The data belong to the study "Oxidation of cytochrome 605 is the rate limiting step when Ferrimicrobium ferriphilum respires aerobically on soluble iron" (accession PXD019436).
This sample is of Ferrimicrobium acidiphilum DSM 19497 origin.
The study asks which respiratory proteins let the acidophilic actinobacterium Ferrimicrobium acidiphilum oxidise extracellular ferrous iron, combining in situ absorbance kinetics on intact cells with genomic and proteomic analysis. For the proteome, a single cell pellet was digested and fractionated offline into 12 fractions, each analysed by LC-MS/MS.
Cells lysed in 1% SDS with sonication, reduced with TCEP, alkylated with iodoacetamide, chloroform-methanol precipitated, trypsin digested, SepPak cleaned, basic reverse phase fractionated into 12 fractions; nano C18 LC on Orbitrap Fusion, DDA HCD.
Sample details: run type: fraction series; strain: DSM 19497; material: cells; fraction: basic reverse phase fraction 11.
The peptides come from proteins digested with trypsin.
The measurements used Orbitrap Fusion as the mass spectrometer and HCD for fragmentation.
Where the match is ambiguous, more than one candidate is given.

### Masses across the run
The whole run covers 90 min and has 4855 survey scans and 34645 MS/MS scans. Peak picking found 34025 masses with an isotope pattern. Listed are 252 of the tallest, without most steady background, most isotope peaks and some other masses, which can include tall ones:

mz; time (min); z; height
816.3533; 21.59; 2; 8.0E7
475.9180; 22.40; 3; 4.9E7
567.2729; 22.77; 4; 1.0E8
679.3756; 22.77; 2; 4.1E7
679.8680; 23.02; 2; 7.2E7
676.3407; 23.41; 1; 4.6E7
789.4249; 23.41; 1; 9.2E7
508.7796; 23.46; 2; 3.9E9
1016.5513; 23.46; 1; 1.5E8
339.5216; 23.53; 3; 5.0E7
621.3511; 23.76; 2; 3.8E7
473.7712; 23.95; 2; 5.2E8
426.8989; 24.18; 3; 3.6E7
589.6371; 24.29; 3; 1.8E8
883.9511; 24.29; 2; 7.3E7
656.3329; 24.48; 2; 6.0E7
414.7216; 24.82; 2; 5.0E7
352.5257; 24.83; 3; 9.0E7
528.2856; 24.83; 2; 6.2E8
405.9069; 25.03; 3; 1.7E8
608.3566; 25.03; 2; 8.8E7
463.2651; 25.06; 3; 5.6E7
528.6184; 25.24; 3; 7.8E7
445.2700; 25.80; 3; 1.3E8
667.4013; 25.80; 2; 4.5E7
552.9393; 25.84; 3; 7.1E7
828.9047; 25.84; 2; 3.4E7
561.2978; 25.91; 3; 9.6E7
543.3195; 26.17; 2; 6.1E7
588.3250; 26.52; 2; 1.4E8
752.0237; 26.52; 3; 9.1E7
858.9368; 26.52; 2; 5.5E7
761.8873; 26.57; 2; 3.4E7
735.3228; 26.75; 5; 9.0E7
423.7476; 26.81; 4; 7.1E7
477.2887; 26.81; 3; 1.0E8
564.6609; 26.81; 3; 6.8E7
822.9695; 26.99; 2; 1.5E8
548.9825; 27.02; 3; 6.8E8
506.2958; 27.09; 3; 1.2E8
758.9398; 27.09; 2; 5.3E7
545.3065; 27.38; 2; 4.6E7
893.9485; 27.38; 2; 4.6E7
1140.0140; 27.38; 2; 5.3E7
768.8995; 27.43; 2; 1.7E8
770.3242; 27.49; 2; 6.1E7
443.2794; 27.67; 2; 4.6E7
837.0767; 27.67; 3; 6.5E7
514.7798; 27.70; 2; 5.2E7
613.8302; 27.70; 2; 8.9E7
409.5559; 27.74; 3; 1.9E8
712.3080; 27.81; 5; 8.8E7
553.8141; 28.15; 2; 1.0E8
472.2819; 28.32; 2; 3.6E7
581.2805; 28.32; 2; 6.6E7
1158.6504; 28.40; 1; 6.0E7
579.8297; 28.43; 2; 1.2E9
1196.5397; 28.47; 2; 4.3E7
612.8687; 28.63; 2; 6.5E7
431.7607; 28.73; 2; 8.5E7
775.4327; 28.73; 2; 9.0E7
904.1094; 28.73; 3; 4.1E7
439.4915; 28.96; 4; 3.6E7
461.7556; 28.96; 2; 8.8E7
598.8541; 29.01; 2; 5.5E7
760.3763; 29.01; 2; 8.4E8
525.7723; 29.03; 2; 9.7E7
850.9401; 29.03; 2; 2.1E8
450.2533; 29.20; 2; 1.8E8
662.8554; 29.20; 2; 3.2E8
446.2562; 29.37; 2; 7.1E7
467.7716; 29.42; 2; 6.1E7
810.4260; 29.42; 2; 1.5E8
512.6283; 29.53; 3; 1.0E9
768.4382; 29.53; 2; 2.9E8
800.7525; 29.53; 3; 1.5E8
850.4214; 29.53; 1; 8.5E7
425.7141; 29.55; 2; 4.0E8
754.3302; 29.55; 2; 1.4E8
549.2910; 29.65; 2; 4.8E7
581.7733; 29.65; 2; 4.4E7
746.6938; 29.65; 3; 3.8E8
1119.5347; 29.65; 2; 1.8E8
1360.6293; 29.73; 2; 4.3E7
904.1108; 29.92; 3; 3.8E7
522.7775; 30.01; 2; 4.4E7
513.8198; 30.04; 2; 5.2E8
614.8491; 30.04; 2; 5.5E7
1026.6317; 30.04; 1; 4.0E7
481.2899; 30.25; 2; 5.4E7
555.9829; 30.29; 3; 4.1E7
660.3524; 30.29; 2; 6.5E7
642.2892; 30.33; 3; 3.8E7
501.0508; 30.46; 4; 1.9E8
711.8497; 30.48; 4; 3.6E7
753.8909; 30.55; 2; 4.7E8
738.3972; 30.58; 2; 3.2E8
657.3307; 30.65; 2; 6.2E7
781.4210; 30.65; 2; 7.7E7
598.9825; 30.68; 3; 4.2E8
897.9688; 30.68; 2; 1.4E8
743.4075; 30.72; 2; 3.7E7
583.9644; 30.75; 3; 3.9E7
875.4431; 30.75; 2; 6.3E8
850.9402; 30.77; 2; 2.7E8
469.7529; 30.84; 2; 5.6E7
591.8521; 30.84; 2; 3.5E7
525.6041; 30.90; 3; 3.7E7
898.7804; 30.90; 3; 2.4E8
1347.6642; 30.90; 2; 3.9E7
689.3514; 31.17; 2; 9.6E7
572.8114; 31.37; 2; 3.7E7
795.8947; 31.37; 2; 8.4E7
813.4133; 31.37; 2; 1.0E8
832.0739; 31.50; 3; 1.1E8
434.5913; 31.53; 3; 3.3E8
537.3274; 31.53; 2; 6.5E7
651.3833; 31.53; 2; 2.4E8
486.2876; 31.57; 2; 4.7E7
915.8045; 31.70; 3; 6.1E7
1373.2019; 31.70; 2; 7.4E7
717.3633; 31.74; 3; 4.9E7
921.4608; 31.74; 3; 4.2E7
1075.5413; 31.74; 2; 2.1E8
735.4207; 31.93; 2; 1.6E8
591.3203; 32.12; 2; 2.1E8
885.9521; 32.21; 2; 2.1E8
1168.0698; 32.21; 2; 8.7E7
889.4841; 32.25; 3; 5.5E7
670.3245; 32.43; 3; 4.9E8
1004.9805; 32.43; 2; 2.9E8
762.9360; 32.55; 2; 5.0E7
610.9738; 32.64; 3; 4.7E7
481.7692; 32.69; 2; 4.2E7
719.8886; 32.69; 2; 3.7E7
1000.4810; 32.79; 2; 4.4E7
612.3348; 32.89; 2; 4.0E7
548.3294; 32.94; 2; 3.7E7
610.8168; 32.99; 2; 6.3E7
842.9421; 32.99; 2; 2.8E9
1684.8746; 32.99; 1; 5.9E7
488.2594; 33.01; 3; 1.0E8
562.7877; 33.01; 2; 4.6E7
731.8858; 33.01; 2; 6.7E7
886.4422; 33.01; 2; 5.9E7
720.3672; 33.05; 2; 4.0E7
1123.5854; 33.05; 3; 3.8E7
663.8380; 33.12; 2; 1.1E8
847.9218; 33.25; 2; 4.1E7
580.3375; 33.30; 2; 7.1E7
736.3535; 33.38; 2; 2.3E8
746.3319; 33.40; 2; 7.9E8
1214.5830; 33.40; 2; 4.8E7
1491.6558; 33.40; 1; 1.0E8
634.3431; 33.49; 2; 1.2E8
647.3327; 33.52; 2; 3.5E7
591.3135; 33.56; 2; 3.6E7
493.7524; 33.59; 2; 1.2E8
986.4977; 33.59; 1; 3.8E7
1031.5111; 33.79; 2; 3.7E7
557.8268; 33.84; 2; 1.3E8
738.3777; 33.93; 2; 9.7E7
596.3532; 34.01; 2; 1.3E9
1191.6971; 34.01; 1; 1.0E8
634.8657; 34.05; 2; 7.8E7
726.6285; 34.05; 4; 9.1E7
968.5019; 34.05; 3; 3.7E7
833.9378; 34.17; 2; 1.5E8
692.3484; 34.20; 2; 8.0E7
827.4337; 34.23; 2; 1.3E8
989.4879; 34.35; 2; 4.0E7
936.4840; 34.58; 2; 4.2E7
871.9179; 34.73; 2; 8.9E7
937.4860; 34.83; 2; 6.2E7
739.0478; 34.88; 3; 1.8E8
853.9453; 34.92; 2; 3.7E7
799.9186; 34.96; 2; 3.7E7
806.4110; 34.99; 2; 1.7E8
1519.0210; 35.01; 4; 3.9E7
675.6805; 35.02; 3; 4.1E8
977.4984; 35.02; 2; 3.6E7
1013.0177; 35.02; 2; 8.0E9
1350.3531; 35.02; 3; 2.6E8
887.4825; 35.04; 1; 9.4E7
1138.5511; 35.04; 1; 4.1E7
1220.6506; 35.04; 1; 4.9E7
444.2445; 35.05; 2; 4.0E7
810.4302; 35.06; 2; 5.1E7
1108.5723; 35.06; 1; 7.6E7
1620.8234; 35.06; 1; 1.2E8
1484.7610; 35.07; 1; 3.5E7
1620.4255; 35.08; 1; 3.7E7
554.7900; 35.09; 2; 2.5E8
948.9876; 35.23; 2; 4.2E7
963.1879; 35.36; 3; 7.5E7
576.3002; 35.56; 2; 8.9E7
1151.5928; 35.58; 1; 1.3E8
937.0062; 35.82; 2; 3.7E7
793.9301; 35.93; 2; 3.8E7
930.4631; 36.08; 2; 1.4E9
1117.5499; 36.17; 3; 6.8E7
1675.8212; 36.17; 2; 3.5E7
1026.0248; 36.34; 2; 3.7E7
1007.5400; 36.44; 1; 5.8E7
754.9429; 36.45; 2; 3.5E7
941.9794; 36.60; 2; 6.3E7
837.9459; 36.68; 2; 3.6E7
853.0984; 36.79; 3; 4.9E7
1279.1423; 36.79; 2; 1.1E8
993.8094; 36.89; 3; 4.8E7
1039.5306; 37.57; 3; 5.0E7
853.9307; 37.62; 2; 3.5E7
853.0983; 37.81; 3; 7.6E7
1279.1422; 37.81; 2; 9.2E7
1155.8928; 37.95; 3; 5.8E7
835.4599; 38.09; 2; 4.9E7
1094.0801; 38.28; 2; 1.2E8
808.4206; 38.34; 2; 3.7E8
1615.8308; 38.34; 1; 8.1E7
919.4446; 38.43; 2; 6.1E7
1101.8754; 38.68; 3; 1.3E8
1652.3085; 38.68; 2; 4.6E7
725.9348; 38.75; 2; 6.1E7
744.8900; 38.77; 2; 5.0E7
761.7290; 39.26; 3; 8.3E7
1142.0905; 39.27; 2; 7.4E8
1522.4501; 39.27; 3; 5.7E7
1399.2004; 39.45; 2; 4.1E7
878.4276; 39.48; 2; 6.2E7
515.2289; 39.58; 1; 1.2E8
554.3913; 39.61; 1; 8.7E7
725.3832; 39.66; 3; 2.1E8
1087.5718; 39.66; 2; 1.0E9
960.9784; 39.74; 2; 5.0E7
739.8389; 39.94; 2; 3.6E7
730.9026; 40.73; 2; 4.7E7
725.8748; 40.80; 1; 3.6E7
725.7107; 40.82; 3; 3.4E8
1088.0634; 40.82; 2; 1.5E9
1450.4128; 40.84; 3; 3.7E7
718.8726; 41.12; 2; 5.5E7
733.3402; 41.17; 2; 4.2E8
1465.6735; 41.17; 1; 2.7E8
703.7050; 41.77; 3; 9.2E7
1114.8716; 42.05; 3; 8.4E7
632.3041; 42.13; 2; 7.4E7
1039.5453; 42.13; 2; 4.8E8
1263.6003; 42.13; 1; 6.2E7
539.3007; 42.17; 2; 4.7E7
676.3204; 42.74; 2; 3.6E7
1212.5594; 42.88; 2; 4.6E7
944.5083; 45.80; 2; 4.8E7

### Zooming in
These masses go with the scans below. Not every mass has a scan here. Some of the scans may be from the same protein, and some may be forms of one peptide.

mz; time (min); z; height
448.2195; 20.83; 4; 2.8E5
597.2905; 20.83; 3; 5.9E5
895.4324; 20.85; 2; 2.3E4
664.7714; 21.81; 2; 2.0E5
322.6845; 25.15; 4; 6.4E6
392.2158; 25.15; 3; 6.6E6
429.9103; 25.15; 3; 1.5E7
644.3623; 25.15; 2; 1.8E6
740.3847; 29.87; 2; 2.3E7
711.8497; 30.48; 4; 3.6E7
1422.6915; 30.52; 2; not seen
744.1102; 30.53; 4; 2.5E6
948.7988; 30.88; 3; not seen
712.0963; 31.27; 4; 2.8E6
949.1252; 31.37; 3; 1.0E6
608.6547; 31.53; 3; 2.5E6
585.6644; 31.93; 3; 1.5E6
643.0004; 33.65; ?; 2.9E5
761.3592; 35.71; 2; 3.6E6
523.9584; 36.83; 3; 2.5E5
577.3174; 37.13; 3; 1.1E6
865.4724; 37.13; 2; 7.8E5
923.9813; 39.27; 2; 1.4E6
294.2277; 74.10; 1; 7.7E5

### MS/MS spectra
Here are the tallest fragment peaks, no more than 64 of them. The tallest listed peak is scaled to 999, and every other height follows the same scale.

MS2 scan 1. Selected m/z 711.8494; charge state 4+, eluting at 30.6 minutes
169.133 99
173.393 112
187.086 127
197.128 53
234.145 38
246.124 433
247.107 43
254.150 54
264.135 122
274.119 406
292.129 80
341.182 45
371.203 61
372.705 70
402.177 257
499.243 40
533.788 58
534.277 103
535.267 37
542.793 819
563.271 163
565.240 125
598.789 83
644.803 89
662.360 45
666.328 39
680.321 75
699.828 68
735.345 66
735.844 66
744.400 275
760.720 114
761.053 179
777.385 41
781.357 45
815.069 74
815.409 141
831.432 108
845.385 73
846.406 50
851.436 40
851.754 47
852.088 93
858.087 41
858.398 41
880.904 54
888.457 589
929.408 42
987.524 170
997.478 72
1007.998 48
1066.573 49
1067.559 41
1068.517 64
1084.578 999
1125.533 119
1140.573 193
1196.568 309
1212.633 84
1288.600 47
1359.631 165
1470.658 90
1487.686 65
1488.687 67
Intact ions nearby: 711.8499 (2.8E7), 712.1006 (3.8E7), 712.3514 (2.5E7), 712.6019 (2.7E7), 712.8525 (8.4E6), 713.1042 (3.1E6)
Marked peaks:
234.15 y2 +SK
371.20 y3 +H
744.40 y6 +PIY
372.71 y6^2
831.43 y7 +S
888.46 y8 +G
987.52 y9 +V
1084.58 y10 +P
542.79 y10^2
1212.63 y12 +GA
1140.57 y23^2
760.72 y23^3
815.07 y24^3 +Y
274.12 b2 +SW
402.18 b3 +Q
565.24 b4 +Y
699.83 b13^2
781.36 b14^2 +Y
845.39 b16^2 +AG
880.90 b17^2 +A
1066.57 y10-H2O
1067.56 y10-NH3
533.79 y10-H2O^2
246.12 a2
169.13 PV-CO internal
197.13 PV internal
254.15 PVG internal
264.14 QY-CO internal
292.13 QY internal
341.18 PVGS internal
761.05 y23^3 isotope
815.41 y24^3 isotope
Interpretation: SWQYPAVGHTVN[Deamidated]GYAGAPVGSPIYHSK
Probability correct: 80%
Other possibilities: -

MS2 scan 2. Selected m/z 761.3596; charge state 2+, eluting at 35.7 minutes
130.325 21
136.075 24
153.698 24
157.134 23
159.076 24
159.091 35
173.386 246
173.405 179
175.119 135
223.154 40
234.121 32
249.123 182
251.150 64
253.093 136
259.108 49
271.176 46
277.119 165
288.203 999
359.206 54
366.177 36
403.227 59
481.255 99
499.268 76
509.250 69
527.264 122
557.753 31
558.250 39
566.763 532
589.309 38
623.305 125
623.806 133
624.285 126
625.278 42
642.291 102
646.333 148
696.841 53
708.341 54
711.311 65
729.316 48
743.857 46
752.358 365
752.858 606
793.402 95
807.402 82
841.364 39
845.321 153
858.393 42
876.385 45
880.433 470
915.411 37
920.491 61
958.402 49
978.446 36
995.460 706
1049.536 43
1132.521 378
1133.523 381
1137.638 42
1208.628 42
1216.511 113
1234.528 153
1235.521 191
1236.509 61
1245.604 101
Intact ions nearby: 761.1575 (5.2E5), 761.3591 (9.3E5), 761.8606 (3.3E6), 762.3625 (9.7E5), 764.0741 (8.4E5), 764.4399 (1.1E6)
Marked peaks:
175.12 y1 +R
288.20 y2 +I
403.23 y3 +D
589.31 y4 +W
646.33 y5 +G
793.40 y6 +F
880.43 y7 +S
995.46 y8 +D
1132.52 y9 +H
566.76 y9^2
1245.60 y10 +L
623.31 y10^2
696.84 y11^2 +F
277.12 b2 +EF
527.26 b4 +LH
642.29 b5 +D
729.32 b6 +S
876.39 b7 +F
1234.53 b10 +GWD
271.18 y2-NH3
557.75 y9-H2O^2
558.25 y9-NH3^2
259.11 b2-H2O
509.25 b4-H2O
624.29 b5-H2O
711.31 b6-H2O
915.41 b8-H2O
1216.51 b10-H2O
249.12 a2
499.27 a4
752.36 parent-H2O^2
223.15 LH-CO internal
251.15 LH internal
253.09 HD internal
366.18 LHD internal
159.09 imm(W)
623.81 y10^2 isotope
752.86 parent-H2O^2 isotope
1133.52 y9 isotope
1235.52 b10 isotope
Interpretation: EFLHDSFGWDIR
Probability correct: 99%
Other possibilities: -

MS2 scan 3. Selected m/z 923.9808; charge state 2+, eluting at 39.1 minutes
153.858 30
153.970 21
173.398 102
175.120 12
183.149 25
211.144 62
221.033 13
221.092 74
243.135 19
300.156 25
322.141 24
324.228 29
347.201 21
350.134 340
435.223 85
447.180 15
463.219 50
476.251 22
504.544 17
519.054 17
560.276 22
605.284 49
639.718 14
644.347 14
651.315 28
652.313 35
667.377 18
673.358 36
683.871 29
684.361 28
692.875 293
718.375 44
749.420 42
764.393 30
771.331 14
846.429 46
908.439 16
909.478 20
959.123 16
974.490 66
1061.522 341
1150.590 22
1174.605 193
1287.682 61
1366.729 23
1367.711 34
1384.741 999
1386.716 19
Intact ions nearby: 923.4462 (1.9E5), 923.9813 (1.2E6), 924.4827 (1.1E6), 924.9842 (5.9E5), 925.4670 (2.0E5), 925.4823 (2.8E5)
Marked peaks:
175.12 y1 +R
347.20 y3 +AT
476.25 y4 +E
605.28 y5 +E
718.38 y6 +I
846.43 y7 +Q
974.49 y8 +Q
1061.52 y9 +S
1174.61 y10 +L
1287.68 y11 +L
644.35 y11^2
1384.74 y12 +P
692.88 y12^2
749.42 y13^2 +I
221.09 b2 +YG
350.13 b3 +Q[Deamidated]
463.22 b4 +I
560.28 b5 +P
673.36 b6 +L
1366.73 y12-H2O
1367.71 y12-NH3
683.87 y12-H2O^2
684.36 y12-NH3^2
322.14 a3
435.22 a4
183.15 IP-CO internal
211.14 IP internal
243.14 Q[Deamidated]I internal
300.16 GQ[Deamidated]I internal
324.23 IPL internal
667.38 PLLSQQ internal
Interpretation: YGQ[Deamidated]IPLLSQQIEEATR
Probability correct: 99%
Other possibilities: -

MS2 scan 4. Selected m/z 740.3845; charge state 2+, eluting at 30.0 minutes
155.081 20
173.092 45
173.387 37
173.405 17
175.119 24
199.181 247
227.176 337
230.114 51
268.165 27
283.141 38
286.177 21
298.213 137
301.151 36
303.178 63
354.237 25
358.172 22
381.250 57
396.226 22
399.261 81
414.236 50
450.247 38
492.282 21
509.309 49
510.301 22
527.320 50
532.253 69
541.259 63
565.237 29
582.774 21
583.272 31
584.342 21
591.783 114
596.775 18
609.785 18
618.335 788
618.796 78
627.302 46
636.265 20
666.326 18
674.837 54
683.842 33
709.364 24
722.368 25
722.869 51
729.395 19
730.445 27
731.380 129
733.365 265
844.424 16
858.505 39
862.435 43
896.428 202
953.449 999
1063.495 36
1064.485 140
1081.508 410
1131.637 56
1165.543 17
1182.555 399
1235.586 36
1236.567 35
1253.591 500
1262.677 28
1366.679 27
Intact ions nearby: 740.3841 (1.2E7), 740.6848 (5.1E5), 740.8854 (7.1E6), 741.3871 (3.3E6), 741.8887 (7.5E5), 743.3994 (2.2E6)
Marked peaks:
175.12 y1 +R
303.18 y3 +GA
450.25 y4 +F
618.34 y6 +PA
733.37 y7 +D
896.43 y8 +Y
953.45 y9 +G
1081.51 y10 +Q
541.26 y10^2
1182.56 y11 +T
591.78 y11^2
1253.59 y12 +A
627.30 y12^2
1366.68 y13 +L
683.84 y13^2
227.18 b2 +IL
298.21 b3 +A
399.26 b4 +T
527.32 b5 +Q
584.34 b6 +G
862.44 b8 +YD
1063.50 y10-H2O
1064.49 y10-NH3
532.25 y10-H2O^2
582.77 y11-H2O^2
583.27 y11-NH3^2
1235.59 y12-H2O
1236.57 y12-NH3
674.84 y13-H2O^2
381.25 b4-H2O
509.31 b5-H2O
729.40 b7-H2O
844.42 b8-H2O
199.18 a2
731.38 parent-H2O^2
155.08 AT-H2O internal
173.09 AT internal
230.11 TQ internal
268.17 LAT-H2O internal
283.14 ATQ-H2O internal
286.18 LAT internal
301.15 ATQ internal
358.17 ATQG internal
414.24 LATQ internal
Interpretation: ILATQGYDPAFGAR
Probability correct: 99%
Other possibilities: -

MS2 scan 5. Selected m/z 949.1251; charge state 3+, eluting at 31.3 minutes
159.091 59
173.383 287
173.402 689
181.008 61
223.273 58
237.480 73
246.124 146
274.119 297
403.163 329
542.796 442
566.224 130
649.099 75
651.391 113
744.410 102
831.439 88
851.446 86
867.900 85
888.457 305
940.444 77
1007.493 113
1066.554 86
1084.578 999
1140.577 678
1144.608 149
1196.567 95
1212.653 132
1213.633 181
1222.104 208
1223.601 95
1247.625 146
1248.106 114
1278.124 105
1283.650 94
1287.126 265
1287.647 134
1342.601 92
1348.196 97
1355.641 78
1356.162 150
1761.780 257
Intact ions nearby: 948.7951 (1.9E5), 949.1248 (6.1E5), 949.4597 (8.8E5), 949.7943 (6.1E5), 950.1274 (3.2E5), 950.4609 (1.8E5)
Marked peaks:
744.41 y6
831.44 y7 +S
888.46 y8 +G
1084.58 y10 +PV
542.80 y10^2
1212.65 y12 +GA
1140.58 y23^2
1222.10 y24^2 +Y
274.12 b2 +SW
403.16 b3 +Q[Deamidated]
566.22 b4 +Y
1342.60 b12
1761.78 b17
1066.55 y10-H2O
1278.12 y25-NH3^2
246.12 a2
159.09 imm(W)
Interpretation: SWQ[Deamidated]YPAVGHTVN[Deamidated]GYAGAPVGSPIYHSK
Probability correct: 90%
Other possibilities: -

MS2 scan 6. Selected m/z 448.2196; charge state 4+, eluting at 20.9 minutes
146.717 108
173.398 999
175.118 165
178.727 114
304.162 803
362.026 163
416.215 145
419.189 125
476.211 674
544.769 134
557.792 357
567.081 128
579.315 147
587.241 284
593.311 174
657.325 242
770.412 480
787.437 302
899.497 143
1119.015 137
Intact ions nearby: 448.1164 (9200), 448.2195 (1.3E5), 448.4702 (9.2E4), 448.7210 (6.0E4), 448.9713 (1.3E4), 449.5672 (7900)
Marked peaks:
175.12 y1 +R
304.16 y2 +E
419.19 y3 +D
476.21 y4 +G
657.33 b5
770.41 b6 +L
557.79 b9^2 +KTD
593.31 b10^2 +A
587.24 y5-H2O
416.22 KTDA internal
Interpretation: ERLEQ[Deamidated]LKTDAEGDER
Probability correct: 95%
Other possibilities: -

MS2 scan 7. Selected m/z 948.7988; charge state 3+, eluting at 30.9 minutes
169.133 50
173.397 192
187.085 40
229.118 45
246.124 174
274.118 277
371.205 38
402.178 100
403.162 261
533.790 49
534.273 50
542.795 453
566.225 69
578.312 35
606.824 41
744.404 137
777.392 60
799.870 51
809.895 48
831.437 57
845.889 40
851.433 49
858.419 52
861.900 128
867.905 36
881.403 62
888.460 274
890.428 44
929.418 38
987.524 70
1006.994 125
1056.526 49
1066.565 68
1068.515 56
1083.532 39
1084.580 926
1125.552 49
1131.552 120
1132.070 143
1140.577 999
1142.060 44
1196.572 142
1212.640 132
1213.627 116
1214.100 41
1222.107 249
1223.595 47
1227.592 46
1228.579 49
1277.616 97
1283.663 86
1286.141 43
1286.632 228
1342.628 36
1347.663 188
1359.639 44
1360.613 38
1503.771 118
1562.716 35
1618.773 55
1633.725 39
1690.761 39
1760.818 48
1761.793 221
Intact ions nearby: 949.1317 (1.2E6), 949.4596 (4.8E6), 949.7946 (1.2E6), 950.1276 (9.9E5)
Relative to scan 5, the neutral mass is about 0.98 Da lighter. Shared peaks include scan 5's y6, y7, y8, y10, y10^2, y12, y23^2 and y24^2. Shifted by that mass: scan 5's b3 to 402.18, b17 to 1760.82.
Marked peaks:
371.21 y3 +HSK
534.27 y4 +Y
744.40 y6 +PI
831.44 y7 +S
888.46 y8 +G
987.52 y9 +V
1084.58 y10 +P
542.80 y10^2
578.31 y11^2 +A
1212.64 y12 +G
606.82 y12^2
1283.66 y13 +A
1503.77 y15 +GY
1618.77 y16 +N[Deamidated]
809.90 y16^2
1006.99 y20^2
1056.53 y21^2 +V
1140.58 y23^2 +PA
1222.11 y24^2 +Y
1286.14 y25^2 +Q
274.12 b2 +SW
402.18 b3 +Q
1760.82 b17
1066.57 y10-H2O
533.79 y10-H2O^2
1083.53 y22-NH3^2
1132.07 y23-NH3^2
1277.62 y25-NH3^2
1228.58 b24-H2O^2
246.12 a2
Interpretation: SWQYPAVGHTVN[Deamidated]GYAGAPVGSPIYHSK
Probability correct: 98%
Other possibilities: -

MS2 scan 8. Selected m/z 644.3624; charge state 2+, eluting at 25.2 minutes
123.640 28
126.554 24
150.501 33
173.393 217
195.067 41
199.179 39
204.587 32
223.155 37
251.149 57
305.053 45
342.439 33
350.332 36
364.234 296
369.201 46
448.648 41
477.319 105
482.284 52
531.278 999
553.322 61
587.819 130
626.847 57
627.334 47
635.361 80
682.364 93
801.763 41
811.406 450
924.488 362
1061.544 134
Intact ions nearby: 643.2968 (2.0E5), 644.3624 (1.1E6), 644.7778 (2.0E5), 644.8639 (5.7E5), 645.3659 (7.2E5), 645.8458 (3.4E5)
Marked peaks:
369.20 y3 +HGR
482.28 y4 +L
553.32 y5 +A
682.36 y6 +E
811.41 y7 +E
924.49 y8 +I
1061.54 y9 +H
531.28 y9^2
587.82 y10^2 +L
364.23 b3 +LLH
477.32 b4 +I
199.18 a2
635.36 parent-H2O^2
223.16 LH-CO internal
251.15 LH internal
Interpretation: LLHIEEALHGR
Probability correct: 99%
Other possibilities: -

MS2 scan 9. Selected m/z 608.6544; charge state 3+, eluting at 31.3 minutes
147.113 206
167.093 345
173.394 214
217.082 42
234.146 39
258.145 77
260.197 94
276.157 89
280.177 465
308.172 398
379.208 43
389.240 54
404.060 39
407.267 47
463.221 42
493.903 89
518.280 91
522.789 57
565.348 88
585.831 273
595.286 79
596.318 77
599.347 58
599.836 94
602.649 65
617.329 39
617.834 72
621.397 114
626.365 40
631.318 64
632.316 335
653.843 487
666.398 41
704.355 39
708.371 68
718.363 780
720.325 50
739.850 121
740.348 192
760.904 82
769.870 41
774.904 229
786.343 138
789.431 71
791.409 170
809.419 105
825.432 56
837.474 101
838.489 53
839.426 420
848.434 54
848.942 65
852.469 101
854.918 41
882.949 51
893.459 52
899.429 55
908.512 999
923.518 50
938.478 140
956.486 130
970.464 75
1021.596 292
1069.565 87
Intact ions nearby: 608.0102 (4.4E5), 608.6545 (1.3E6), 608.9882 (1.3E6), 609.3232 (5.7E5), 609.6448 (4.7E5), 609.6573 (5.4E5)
Marked peaks:
147.11 y1 +K
276.16 y2 +E
389.24 y3 +I
518.28 y4 +E
893.46 y7 +LFD
522.79 b8^2
596.32 b9^2 +F
653.84 b10^2 +D
718.36 b11^2 +E
774.90 b12^2 +I
839.43 b13^2 +E
258.15 y2-H2O
825.43 y13-H2O^2
602.65 parent-H2O^3
Interpretation: RRPYC[Carbamidomethyl]VVLFDEIEK
Probability correct: 99%
Other possibilities: -
Likely co-fragmented peptide: HLDAGYELAWTPHLAK, charge 3, m/z 607.98; its peaks: y5 565.35, y6 666.40, b7 786.34, y7 852.47, b8 899.43, b9 970.46

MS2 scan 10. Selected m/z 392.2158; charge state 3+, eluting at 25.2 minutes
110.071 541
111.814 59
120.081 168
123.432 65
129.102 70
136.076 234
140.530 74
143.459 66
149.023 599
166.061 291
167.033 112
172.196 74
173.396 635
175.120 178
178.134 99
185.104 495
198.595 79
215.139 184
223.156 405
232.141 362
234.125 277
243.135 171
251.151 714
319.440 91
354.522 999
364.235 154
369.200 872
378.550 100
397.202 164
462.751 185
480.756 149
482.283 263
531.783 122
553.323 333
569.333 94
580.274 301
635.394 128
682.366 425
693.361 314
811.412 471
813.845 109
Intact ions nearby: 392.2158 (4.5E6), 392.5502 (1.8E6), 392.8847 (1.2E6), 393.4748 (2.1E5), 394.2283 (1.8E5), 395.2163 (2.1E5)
Against scan 8, the neutral mass is about 113.08 Da lighter. The two peak together, so the shorter may have broken off the longer in the ion source. Recurring here: that scan's y3, y4, y5, y6 and y7. Shifted by that mass: scan 8's b3 to 251.15 (b2 here), b4 to 364.24 (b3 here).
Marked peaks:
175.12 y1 +R
232.14 y2 +G
369.20 y3 +H
185.10 y3^2
482.28 y4 +L
553.32 y5 +A
682.37 y6 +E
811.41 y7 +E
462.75 y8^2 +I
354.52 y9^3 +H
251.15 b2 +LH
364.24 b3 +I
693.36 b6 +EEA
397.20 y7-H2O^2
223.16 a2
215.14 IE-CO internal
243.14 IE internal
110.07 imm(H)
Interpretation: LHIEEALHGR
Probability correct: 99%
Other possibilities: -

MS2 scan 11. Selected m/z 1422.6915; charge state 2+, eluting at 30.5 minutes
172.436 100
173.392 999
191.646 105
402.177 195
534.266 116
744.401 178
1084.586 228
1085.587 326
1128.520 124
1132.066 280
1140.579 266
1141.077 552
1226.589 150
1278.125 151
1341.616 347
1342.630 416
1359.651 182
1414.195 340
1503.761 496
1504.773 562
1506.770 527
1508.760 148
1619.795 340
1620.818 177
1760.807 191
Same neutral mass as scan 7, at another charge and at about the same time. Recurring here: scan 7's b3, b17, y4, y6, y10, y15 and y23^2.
Marked peaks:
534.27 y4
744.40 y6 +PI
1084.59 y10
1503.76 y15
1140.58 y23^2
402.18 b3 +SWQ
1226.59 b11
1341.62 b12 +N[Deamidated]
1760.81 b17
1132.07 y23-NH3^2
1414.20 parent-NH3^2
1141.08 y23^2 isotope
1342.63 b12 isotope
1504.77 y15 isotope
Interpretation: SWQYPAVGHTVN[Deamidated]GYAGAPVGSPIYHSK
Probability correct: 90%
Other possibilities: -

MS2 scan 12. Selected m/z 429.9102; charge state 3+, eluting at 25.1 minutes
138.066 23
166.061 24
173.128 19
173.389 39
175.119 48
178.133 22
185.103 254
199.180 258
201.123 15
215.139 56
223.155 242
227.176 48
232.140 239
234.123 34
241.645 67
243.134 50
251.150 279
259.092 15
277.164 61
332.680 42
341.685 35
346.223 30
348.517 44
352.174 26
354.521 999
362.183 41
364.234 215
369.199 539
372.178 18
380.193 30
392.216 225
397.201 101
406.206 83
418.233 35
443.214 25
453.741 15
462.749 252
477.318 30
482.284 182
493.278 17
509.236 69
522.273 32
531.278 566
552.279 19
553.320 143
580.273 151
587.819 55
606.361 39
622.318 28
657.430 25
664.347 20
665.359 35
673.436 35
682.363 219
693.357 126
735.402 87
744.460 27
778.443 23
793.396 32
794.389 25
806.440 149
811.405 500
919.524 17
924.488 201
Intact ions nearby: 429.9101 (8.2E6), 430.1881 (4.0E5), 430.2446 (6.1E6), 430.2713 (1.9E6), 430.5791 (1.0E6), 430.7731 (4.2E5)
The same neutral mass as scan 8, in a different charge state and at about the same time. The peaks in common include scan 8's y3, y4, y5, y6, y7, y8, y9^2 and y10^2.
Marked peaks:
175.12 y1 +R
232.14 y2 +G
369.20 y3 +H
185.10 y3^2
482.28 y4 +L
241.65 y4^2
553.32 y5 +A
277.16 y5^2
682.36 y6 +E
341.69 y6^2
811.41 y7 +E
406.21 y7^2
924.49 y8 +I
462.75 y8^2
531.28 y9^2 +H
354.52 y9^3
587.82 y10^2 +L
392.22 y10^3
227.18 b2 +LL
364.23 b3 +H
477.32 b4 +I
606.36 b5 +E
735.40 b6 +E
806.44 b7 +A
919.52 b8 +L
352.17 y3-NH3
664.35 y6-H2O
332.68 y6-H2O^2
793.40 y7-H2O
397.20 y7-H2O^2
453.74 y8-H2O^2
522.27 y9-H2O^2
346.22 b3-H2O
199.18 a2
778.44 a7
215.14 IE-CO internal
223.16 LH-CO internal
243.13 IE internal
251.15 LH internal
259.09 EE internal
362.18 HIE-H2O internal
372.18 IEE internal
380.19 HIE internal
443.21 IEEA internal
493.28 LHIE internal
509.24 HIEE internal
Interpretation: LLHIEEALHGR
Probability correct: 99%
Other possibilities: -

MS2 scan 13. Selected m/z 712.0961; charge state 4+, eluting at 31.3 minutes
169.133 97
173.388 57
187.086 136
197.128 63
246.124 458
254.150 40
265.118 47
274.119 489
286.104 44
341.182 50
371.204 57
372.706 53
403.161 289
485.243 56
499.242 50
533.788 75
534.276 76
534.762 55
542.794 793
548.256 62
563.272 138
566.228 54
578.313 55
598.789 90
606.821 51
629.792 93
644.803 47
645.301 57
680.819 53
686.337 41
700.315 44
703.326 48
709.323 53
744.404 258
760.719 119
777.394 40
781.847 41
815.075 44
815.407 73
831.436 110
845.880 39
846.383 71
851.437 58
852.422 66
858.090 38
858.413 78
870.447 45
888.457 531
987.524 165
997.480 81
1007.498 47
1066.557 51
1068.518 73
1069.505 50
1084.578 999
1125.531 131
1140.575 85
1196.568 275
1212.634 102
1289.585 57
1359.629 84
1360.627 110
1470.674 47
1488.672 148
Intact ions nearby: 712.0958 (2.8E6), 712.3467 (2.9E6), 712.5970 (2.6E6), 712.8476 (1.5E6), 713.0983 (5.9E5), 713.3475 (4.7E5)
Same neutral mass as scan 5, in a different charge state and at about the same time. Shared peaks include scan 5's b4, y6, y7, y8, y10, y10^2, y12 and y23^2.
Marked peaks:
371.20 y3 +HSK
744.40 y6 +PIY
372.71 y6^2
831.44 y7 +S
888.46 y8 +G
987.52 y9 +V
1084.58 y10 +P
542.79 y10^2
578.31 y11^2 +A
1212.63 y12 +G
606.82 y12^2
1140.58 y23^2
760.72 y23^3
815.08 y24^3 +Y
858.09 y25^3 +Q[Deamidated]
274.12 b2 +SW
403.16 b3 +Q[Deamidated]
566.23 b4 +Y
700.32 b13^2
781.85 b14^2 +Y
845.88 b16^2 +AG
870.45 y8-H2O
1066.56 y10-H2O
533.79 y10-H2O^2
246.12 a2
169.13 PV-CO internal
197.13 PV internal
254.15 PVG internal
341.18 PVGS internal
815.41 y24^3 isotope
846.38 b16^2 isotope
Interpretation: SWQ[Deamidated]YPAVGHTVN[Deamidated]GYAGAPVGSPIYHSK
Probability correct: 99%
Other possibilities: -

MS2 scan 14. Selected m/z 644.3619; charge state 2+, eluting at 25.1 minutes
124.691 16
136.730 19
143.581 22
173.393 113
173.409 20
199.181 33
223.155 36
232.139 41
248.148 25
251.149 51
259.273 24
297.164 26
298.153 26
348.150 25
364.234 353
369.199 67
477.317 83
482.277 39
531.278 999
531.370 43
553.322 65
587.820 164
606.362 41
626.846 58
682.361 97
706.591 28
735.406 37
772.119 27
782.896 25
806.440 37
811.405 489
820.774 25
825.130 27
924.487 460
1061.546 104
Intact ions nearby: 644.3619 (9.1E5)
Same neutral mass as scan 12, at another charge and at about the same time. The peaks in common include scan 12's y2, y3, y5, y6, y7, y8, y9^2 and y10^2.
Marked peaks:
232.14 y2 +GR
369.20 y3 +H
553.32 y5 +AL
682.36 y6 +E
811.41 y7 +E
924.49 y8 +I
1061.55 y9 +H
531.28 y9^2
587.82 y10^2 +L
364.23 b3 +LLH
477.32 b4 +I
606.36 b5 +E
735.41 b6 +E
806.44 b7 +A
199.18 a2
223.16 LH-CO internal
251.15 LH internal
Interpretation: LLHIEEALHGR
Probability correct: 99%
Other possibilities: -

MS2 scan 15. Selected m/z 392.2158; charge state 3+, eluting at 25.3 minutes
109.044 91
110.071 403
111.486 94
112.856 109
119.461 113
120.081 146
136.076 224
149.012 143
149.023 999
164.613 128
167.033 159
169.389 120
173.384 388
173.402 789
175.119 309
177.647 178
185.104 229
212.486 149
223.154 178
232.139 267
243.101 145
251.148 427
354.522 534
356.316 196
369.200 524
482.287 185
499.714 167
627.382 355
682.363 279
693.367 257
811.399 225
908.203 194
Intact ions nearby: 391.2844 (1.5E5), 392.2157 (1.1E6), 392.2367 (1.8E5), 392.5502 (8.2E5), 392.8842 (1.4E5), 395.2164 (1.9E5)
Same precursor as scan 10 and at about the same time. Recurring here: that scan's y1, y2, y3, y3^2, y4, y6, y7 and y9^3.
Marked peaks:
175.12 y1 +R
232.14 y2 +G
369.20 y3 +H
185.10 y3^2
482.29 y4 +L
682.36 y6 +EA
811.40 y7 +E
354.52 y9^3 +HI
251.15 b2 +LH
693.37 b6
223.15 a2
110.07 imm(H)
Interpretation: LHIEEALHGR
Probability correct: 99%
Other possibilities: -

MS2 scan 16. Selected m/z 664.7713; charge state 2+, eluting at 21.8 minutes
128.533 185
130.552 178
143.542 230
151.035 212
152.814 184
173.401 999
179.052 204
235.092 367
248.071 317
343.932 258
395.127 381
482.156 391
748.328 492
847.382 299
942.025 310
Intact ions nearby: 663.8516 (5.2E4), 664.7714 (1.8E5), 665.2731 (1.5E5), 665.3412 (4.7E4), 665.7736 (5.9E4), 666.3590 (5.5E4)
Marked peaks:
235.09 y2 +SE
395.13 y3 +C[Carbamidomethyl]
482.16 y4 +S
748.33 b7
847.38 b8 +V
Interpretation: LM[Oxidation]EGATEVSC[Carbamidomethyl]SE
Probability correct: 80%
Other possibilities: -

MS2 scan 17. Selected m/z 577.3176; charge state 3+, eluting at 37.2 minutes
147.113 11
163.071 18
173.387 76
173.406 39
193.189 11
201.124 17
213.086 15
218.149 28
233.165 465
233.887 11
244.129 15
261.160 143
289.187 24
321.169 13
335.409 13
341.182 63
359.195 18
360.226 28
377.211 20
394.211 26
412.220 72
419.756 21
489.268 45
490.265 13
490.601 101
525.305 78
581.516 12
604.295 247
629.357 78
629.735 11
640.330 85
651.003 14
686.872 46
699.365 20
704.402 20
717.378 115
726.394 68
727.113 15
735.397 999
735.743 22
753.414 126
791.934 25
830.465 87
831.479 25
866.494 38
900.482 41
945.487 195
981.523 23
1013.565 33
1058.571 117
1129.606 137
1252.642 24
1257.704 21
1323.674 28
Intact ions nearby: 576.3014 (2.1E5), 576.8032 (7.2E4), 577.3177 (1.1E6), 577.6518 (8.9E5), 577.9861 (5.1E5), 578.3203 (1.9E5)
Marked peaks:
147.11 y1 +K
218.15 y2 +A
289.19 y3 +A
360.23 y4 +A
489.27 y5 +E
604.30 y6 +D
717.38 y7 +I
359.20 y7^2
830.47 y8 +L
945.49 y9 +D
1058.57 y10 +I
1129.61 y11 +A
1257.70 y12 +K
629.36 y12^2
686.87 y13^2 +D
735.40 y14^2 +P
490.60 y14^3
791.93 y15^2 +L
261.16 b2 +FL
900.48 b8
1013.57 b9 +L
201.12 y2-NH3
699.37 y7-H2O
726.39 y14-H2O^2
233.17 a2
213.09 PD internal
244.13 DK internal
341.18 PDK internal
412.22 PDKA internal
525.31 PDKAI internal
640.33 PDKAID internal
Interpretation: FLPDKAIDLIDEAAAK
Probability correct: 99%
Other possibilities: -

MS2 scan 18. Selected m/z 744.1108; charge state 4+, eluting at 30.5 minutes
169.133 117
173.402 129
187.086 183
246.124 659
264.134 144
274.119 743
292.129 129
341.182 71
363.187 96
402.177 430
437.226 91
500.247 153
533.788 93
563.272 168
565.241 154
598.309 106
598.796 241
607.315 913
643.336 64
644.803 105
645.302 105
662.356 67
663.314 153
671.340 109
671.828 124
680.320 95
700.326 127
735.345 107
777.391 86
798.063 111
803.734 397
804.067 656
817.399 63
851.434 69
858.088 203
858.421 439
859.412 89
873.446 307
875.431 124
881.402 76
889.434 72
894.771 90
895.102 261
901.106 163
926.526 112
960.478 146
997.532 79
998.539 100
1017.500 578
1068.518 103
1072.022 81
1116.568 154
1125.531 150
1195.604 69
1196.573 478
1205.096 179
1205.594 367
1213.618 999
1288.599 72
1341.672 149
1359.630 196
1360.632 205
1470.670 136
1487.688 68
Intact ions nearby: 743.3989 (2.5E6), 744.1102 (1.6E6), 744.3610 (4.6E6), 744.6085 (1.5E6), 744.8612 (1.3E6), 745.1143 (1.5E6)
Against scan 7, the neutral mass is about 129.04 Da heavier. The peaks in common include scan 7's b2 and b3. Shifted by that mass: scan 7's y3 to 500.25 (y4 here), y4 to 663.31 (y5 here), y6 to 873.45 (y7 here), y7 to 960.48 (y8 here), y8 to 1017.50 (y9 here).
Marked peaks:
363.19 y3 +SKQ[Deamidated]
500.25 y4 +H
663.31 y5 +Y
873.45 y7 +PI
437.23 y7^2
960.48 y8 +S
1017.50 y9 +G
1116.57 y10 +V
1213.62 y11 +P
607.32 y11^2
1341.67 y13 +GA
671.34 y13^2
1205.10 y24^2
803.73 y24^3
858.09 y25^3 +Y
274.12 b2 +SW
402.18 b3 +Q
565.24 b4 +Y
645.30 y5-H2O
1195.60 y11-H2O
598.31 y11-H2O^2
598.80 y11-NH3^2
246.12 a2
264.13 QY-CO internal
292.13 QY internal
341.18 PVGS internal
804.07 y24^3 isotope
858.42 y25^3 isotope
1205.59 y24^2 isotope
Interpretation: SWQYPAVGHTVN[Deamidated]GYAGAPVGSPIYHSKQ[Deamidated]
Probability correct: 60%
Other possibilities: -

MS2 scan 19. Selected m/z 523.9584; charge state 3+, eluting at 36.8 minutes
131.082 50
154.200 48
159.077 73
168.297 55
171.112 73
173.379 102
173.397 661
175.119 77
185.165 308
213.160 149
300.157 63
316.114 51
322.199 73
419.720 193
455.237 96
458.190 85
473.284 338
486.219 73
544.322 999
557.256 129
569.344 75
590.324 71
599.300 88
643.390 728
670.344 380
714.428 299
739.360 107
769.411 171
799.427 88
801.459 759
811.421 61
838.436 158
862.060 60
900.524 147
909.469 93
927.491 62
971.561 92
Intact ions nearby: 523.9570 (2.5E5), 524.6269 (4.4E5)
Marked peaks:
175.12 y1 +R
473.28 y4 +NAI
544.32 y5 +A
643.39 y6 +V
322.20 y6^2
714.43 y7 +A
801.46 y8 +S
900.52 y9 +V
971.56 y10 +A
213.16 b2 +VI
599.30 b6
670.34 b7 +A
769.41 b8 +V
838.44 b9-H2O
909.47 b10-H2O
185.17 a2
131.08 SA-CO internal
159.08 SA internal
171.11 IG internal
300.16 IGQ[Deamidated] internal
316.11 GQ[Deamidated]E internal
Interpretation: VIGQ[Deamidated]EAAVSAVANAIR
Probability correct: 95%
Other possibilities: -

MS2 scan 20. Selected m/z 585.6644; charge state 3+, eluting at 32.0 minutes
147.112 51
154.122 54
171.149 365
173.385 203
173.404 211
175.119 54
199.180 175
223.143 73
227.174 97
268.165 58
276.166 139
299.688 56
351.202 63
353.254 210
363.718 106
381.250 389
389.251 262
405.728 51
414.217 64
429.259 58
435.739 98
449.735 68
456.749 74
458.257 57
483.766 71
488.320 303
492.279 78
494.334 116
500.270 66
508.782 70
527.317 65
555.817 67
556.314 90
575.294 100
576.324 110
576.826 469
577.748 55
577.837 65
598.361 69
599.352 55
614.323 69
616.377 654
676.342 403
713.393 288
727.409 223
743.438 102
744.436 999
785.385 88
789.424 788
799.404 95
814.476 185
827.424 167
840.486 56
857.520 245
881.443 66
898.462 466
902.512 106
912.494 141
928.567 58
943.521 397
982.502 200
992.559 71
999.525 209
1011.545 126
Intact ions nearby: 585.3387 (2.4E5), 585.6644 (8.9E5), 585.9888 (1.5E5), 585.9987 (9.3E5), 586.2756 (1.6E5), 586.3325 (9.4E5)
Marked peaks:
175.12 y1 +R
276.17 y2 +T
389.25 y3 +L
488.32 y4 +V
616.38 y5 +Q
744.44 y6 +Q
857.52 y7 +L
429.26 y7^2
527.32 b5
598.36 b6 +A
827.42 b8 +DN
414.22 b8^2
898.46 b9 +A
449.74 b9^2
1011.55 b10 +L
599.35 y5-NH3
299.69 y5-H2O^2
727.41 y6-NH3
363.72 y6-H2O^2
840.49 y7-NH3
881.44 b9-NH3
Interpretation: VKDAIADNALQQVLTR
Probability correct: 99%
Other possibilities: -

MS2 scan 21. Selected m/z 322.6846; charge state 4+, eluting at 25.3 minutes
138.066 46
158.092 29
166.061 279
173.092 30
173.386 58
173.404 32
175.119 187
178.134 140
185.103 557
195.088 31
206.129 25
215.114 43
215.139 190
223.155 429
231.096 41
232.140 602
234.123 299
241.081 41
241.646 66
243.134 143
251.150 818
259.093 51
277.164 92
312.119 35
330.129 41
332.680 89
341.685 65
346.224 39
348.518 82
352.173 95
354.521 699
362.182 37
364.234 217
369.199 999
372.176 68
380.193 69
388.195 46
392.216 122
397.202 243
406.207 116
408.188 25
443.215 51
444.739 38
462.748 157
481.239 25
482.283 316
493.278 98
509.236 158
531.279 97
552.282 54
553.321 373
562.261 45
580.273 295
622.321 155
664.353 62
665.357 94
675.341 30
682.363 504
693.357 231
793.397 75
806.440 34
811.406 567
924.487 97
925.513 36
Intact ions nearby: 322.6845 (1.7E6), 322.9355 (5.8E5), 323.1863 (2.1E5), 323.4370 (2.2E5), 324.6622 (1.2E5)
The same neutral mass as scan 14, in a different charge state and at about the same time. Shared peaks include that scan's b7, y2, y3, y5, y6, y7, y8 and y9^2.
Marked peaks:
175.12 y1 +R
232.14 y2 +G
369.20 y3 +H
185.10 y3^2
482.28 y4 +L
241.65 y4^2
553.32 y5 +A
277.16 y5^2
682.36 y6 +E
341.69 y6^2
811.41 y7 +E
406.21 y7^2
924.49 y8 +I
462.75 y8^2
531.28 y9^2 +H
354.52 y9^3
392.22 y10^3 +L
364.23 b3 +LLH
806.44 b7
158.09 y1-NH3
215.11 y2-NH3
352.17 y3-NH3
664.35 y6-H2O
332.68 y6-H2O^2
793.40 y7-H2O
397.20 y7-H2O^2
346.22 b3-H2O
195.09 HG internal
215.14 IE-CO internal
223.16 LH-CO internal
231.10 EE-CO internal
241.08 EE-H2O internal
243.13 IE internal
251.15 LH internal
259.09 EE internal
312.12 EEA-H2O internal
330.13 EEA internal
362.18 HIE-H2O internal
372.18 IEE internal
380.19 HIE internal
443.22 IEEA internal
493.28 LHIE internal
509.24 HIEE internal
Interpretation: LLHIEEALHGR
Probability correct: 99%
Other possibilities: -

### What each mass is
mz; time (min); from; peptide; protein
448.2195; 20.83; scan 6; ERLEQ[Deamidated]LKTDAEGDER; clpB
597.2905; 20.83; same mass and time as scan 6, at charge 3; ERLEQ[Deamidated]LKTDAEGDER; clpB
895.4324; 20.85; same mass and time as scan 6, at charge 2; ERLEQ[Deamidated]LKTDAEGDER; clpB
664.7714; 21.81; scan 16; LM[Oxidation]EGATEVSC[Carbamidomethyl]SE (uncertain); icd2, if the peptide is right
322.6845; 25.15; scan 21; LLHIEEALHGR; clpB
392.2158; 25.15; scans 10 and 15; LHIEEALHGR; clpB
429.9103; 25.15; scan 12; LLHIEEALHGR; clpB
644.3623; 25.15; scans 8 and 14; LLHIEEALHGR; clpB
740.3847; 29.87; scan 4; ILATQGYDPAFGAR; clpB
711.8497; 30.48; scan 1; SWQYPAVGHTVN[Deamidated]GYAGAPVGSPIYHSK (uncertain); Uncharacterized protein (A0A0D8FV03), if the peptide is right
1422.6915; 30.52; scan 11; SWQYPAVGHTVN[Deamidated]GYAGAPVGSPIYHSK; Uncharacterized protein (A0A0D8FV03)
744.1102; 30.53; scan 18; SWQYPAVGHTVN[Deamidated]GYAGAPVGSPIYHSKQ[Deamidated] (uncertain); Uncharacterized protein (A0A0D8FV03), if the peptide is right
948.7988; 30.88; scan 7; SWQYPAVGHTVN[Deamidated]GYAGAPVGSPIYHSK; Uncharacterized protein (A0A0D8FV03)
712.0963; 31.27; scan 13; SWQ[Deamidated]YPAVGHTVN[Deamidated]GYAGAPVGSPIYHSK; Uncharacterized protein (A0A0D8FV03)
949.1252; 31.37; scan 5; SWQ[Deamidated]YPAVGHTVN[Deamidated]GYAGAPVGSPIYHSK; Uncharacterized protein (A0A0D8FV03)
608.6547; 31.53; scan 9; RRPYC[Carbamidomethyl]VVLFDEIEK; clpB
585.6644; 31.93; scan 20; VKDAIADNALQQVLTR; icd2
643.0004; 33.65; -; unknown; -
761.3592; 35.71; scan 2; EFLHDSFGWDIR; icd2
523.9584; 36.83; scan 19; VIGQ[Deamidated]EAAVSAVANAIR; clpB
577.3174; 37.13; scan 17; FLPDKAIDLIDEAAAK; clpB
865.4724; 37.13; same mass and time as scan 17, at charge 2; FLPDKAIDLIDEAAAK; clpB
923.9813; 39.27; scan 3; YGQ[Deamidated]IPLLSQQIEEATR; clpB
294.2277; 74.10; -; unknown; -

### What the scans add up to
- Scans 2 and 20: 2 peptides of Isocitrate dehydrogenase [NADP] (icd2, A0A0D8FUQ2). These scans cover residues 164-175 and 257-272 of its 398 residues. Scan 16 may belong here too.
- Scans 3, 4, 6, 8, 9, 10, 12, 14, 15, 17, 19 and 21: 8 peptides of Chaperone protein ClpB (clpB, A0A0D8FVV8). These scans cover residues 373-388, 465-479, 491-506, 550-576, 659-672 and 772-785 of its 826 residues.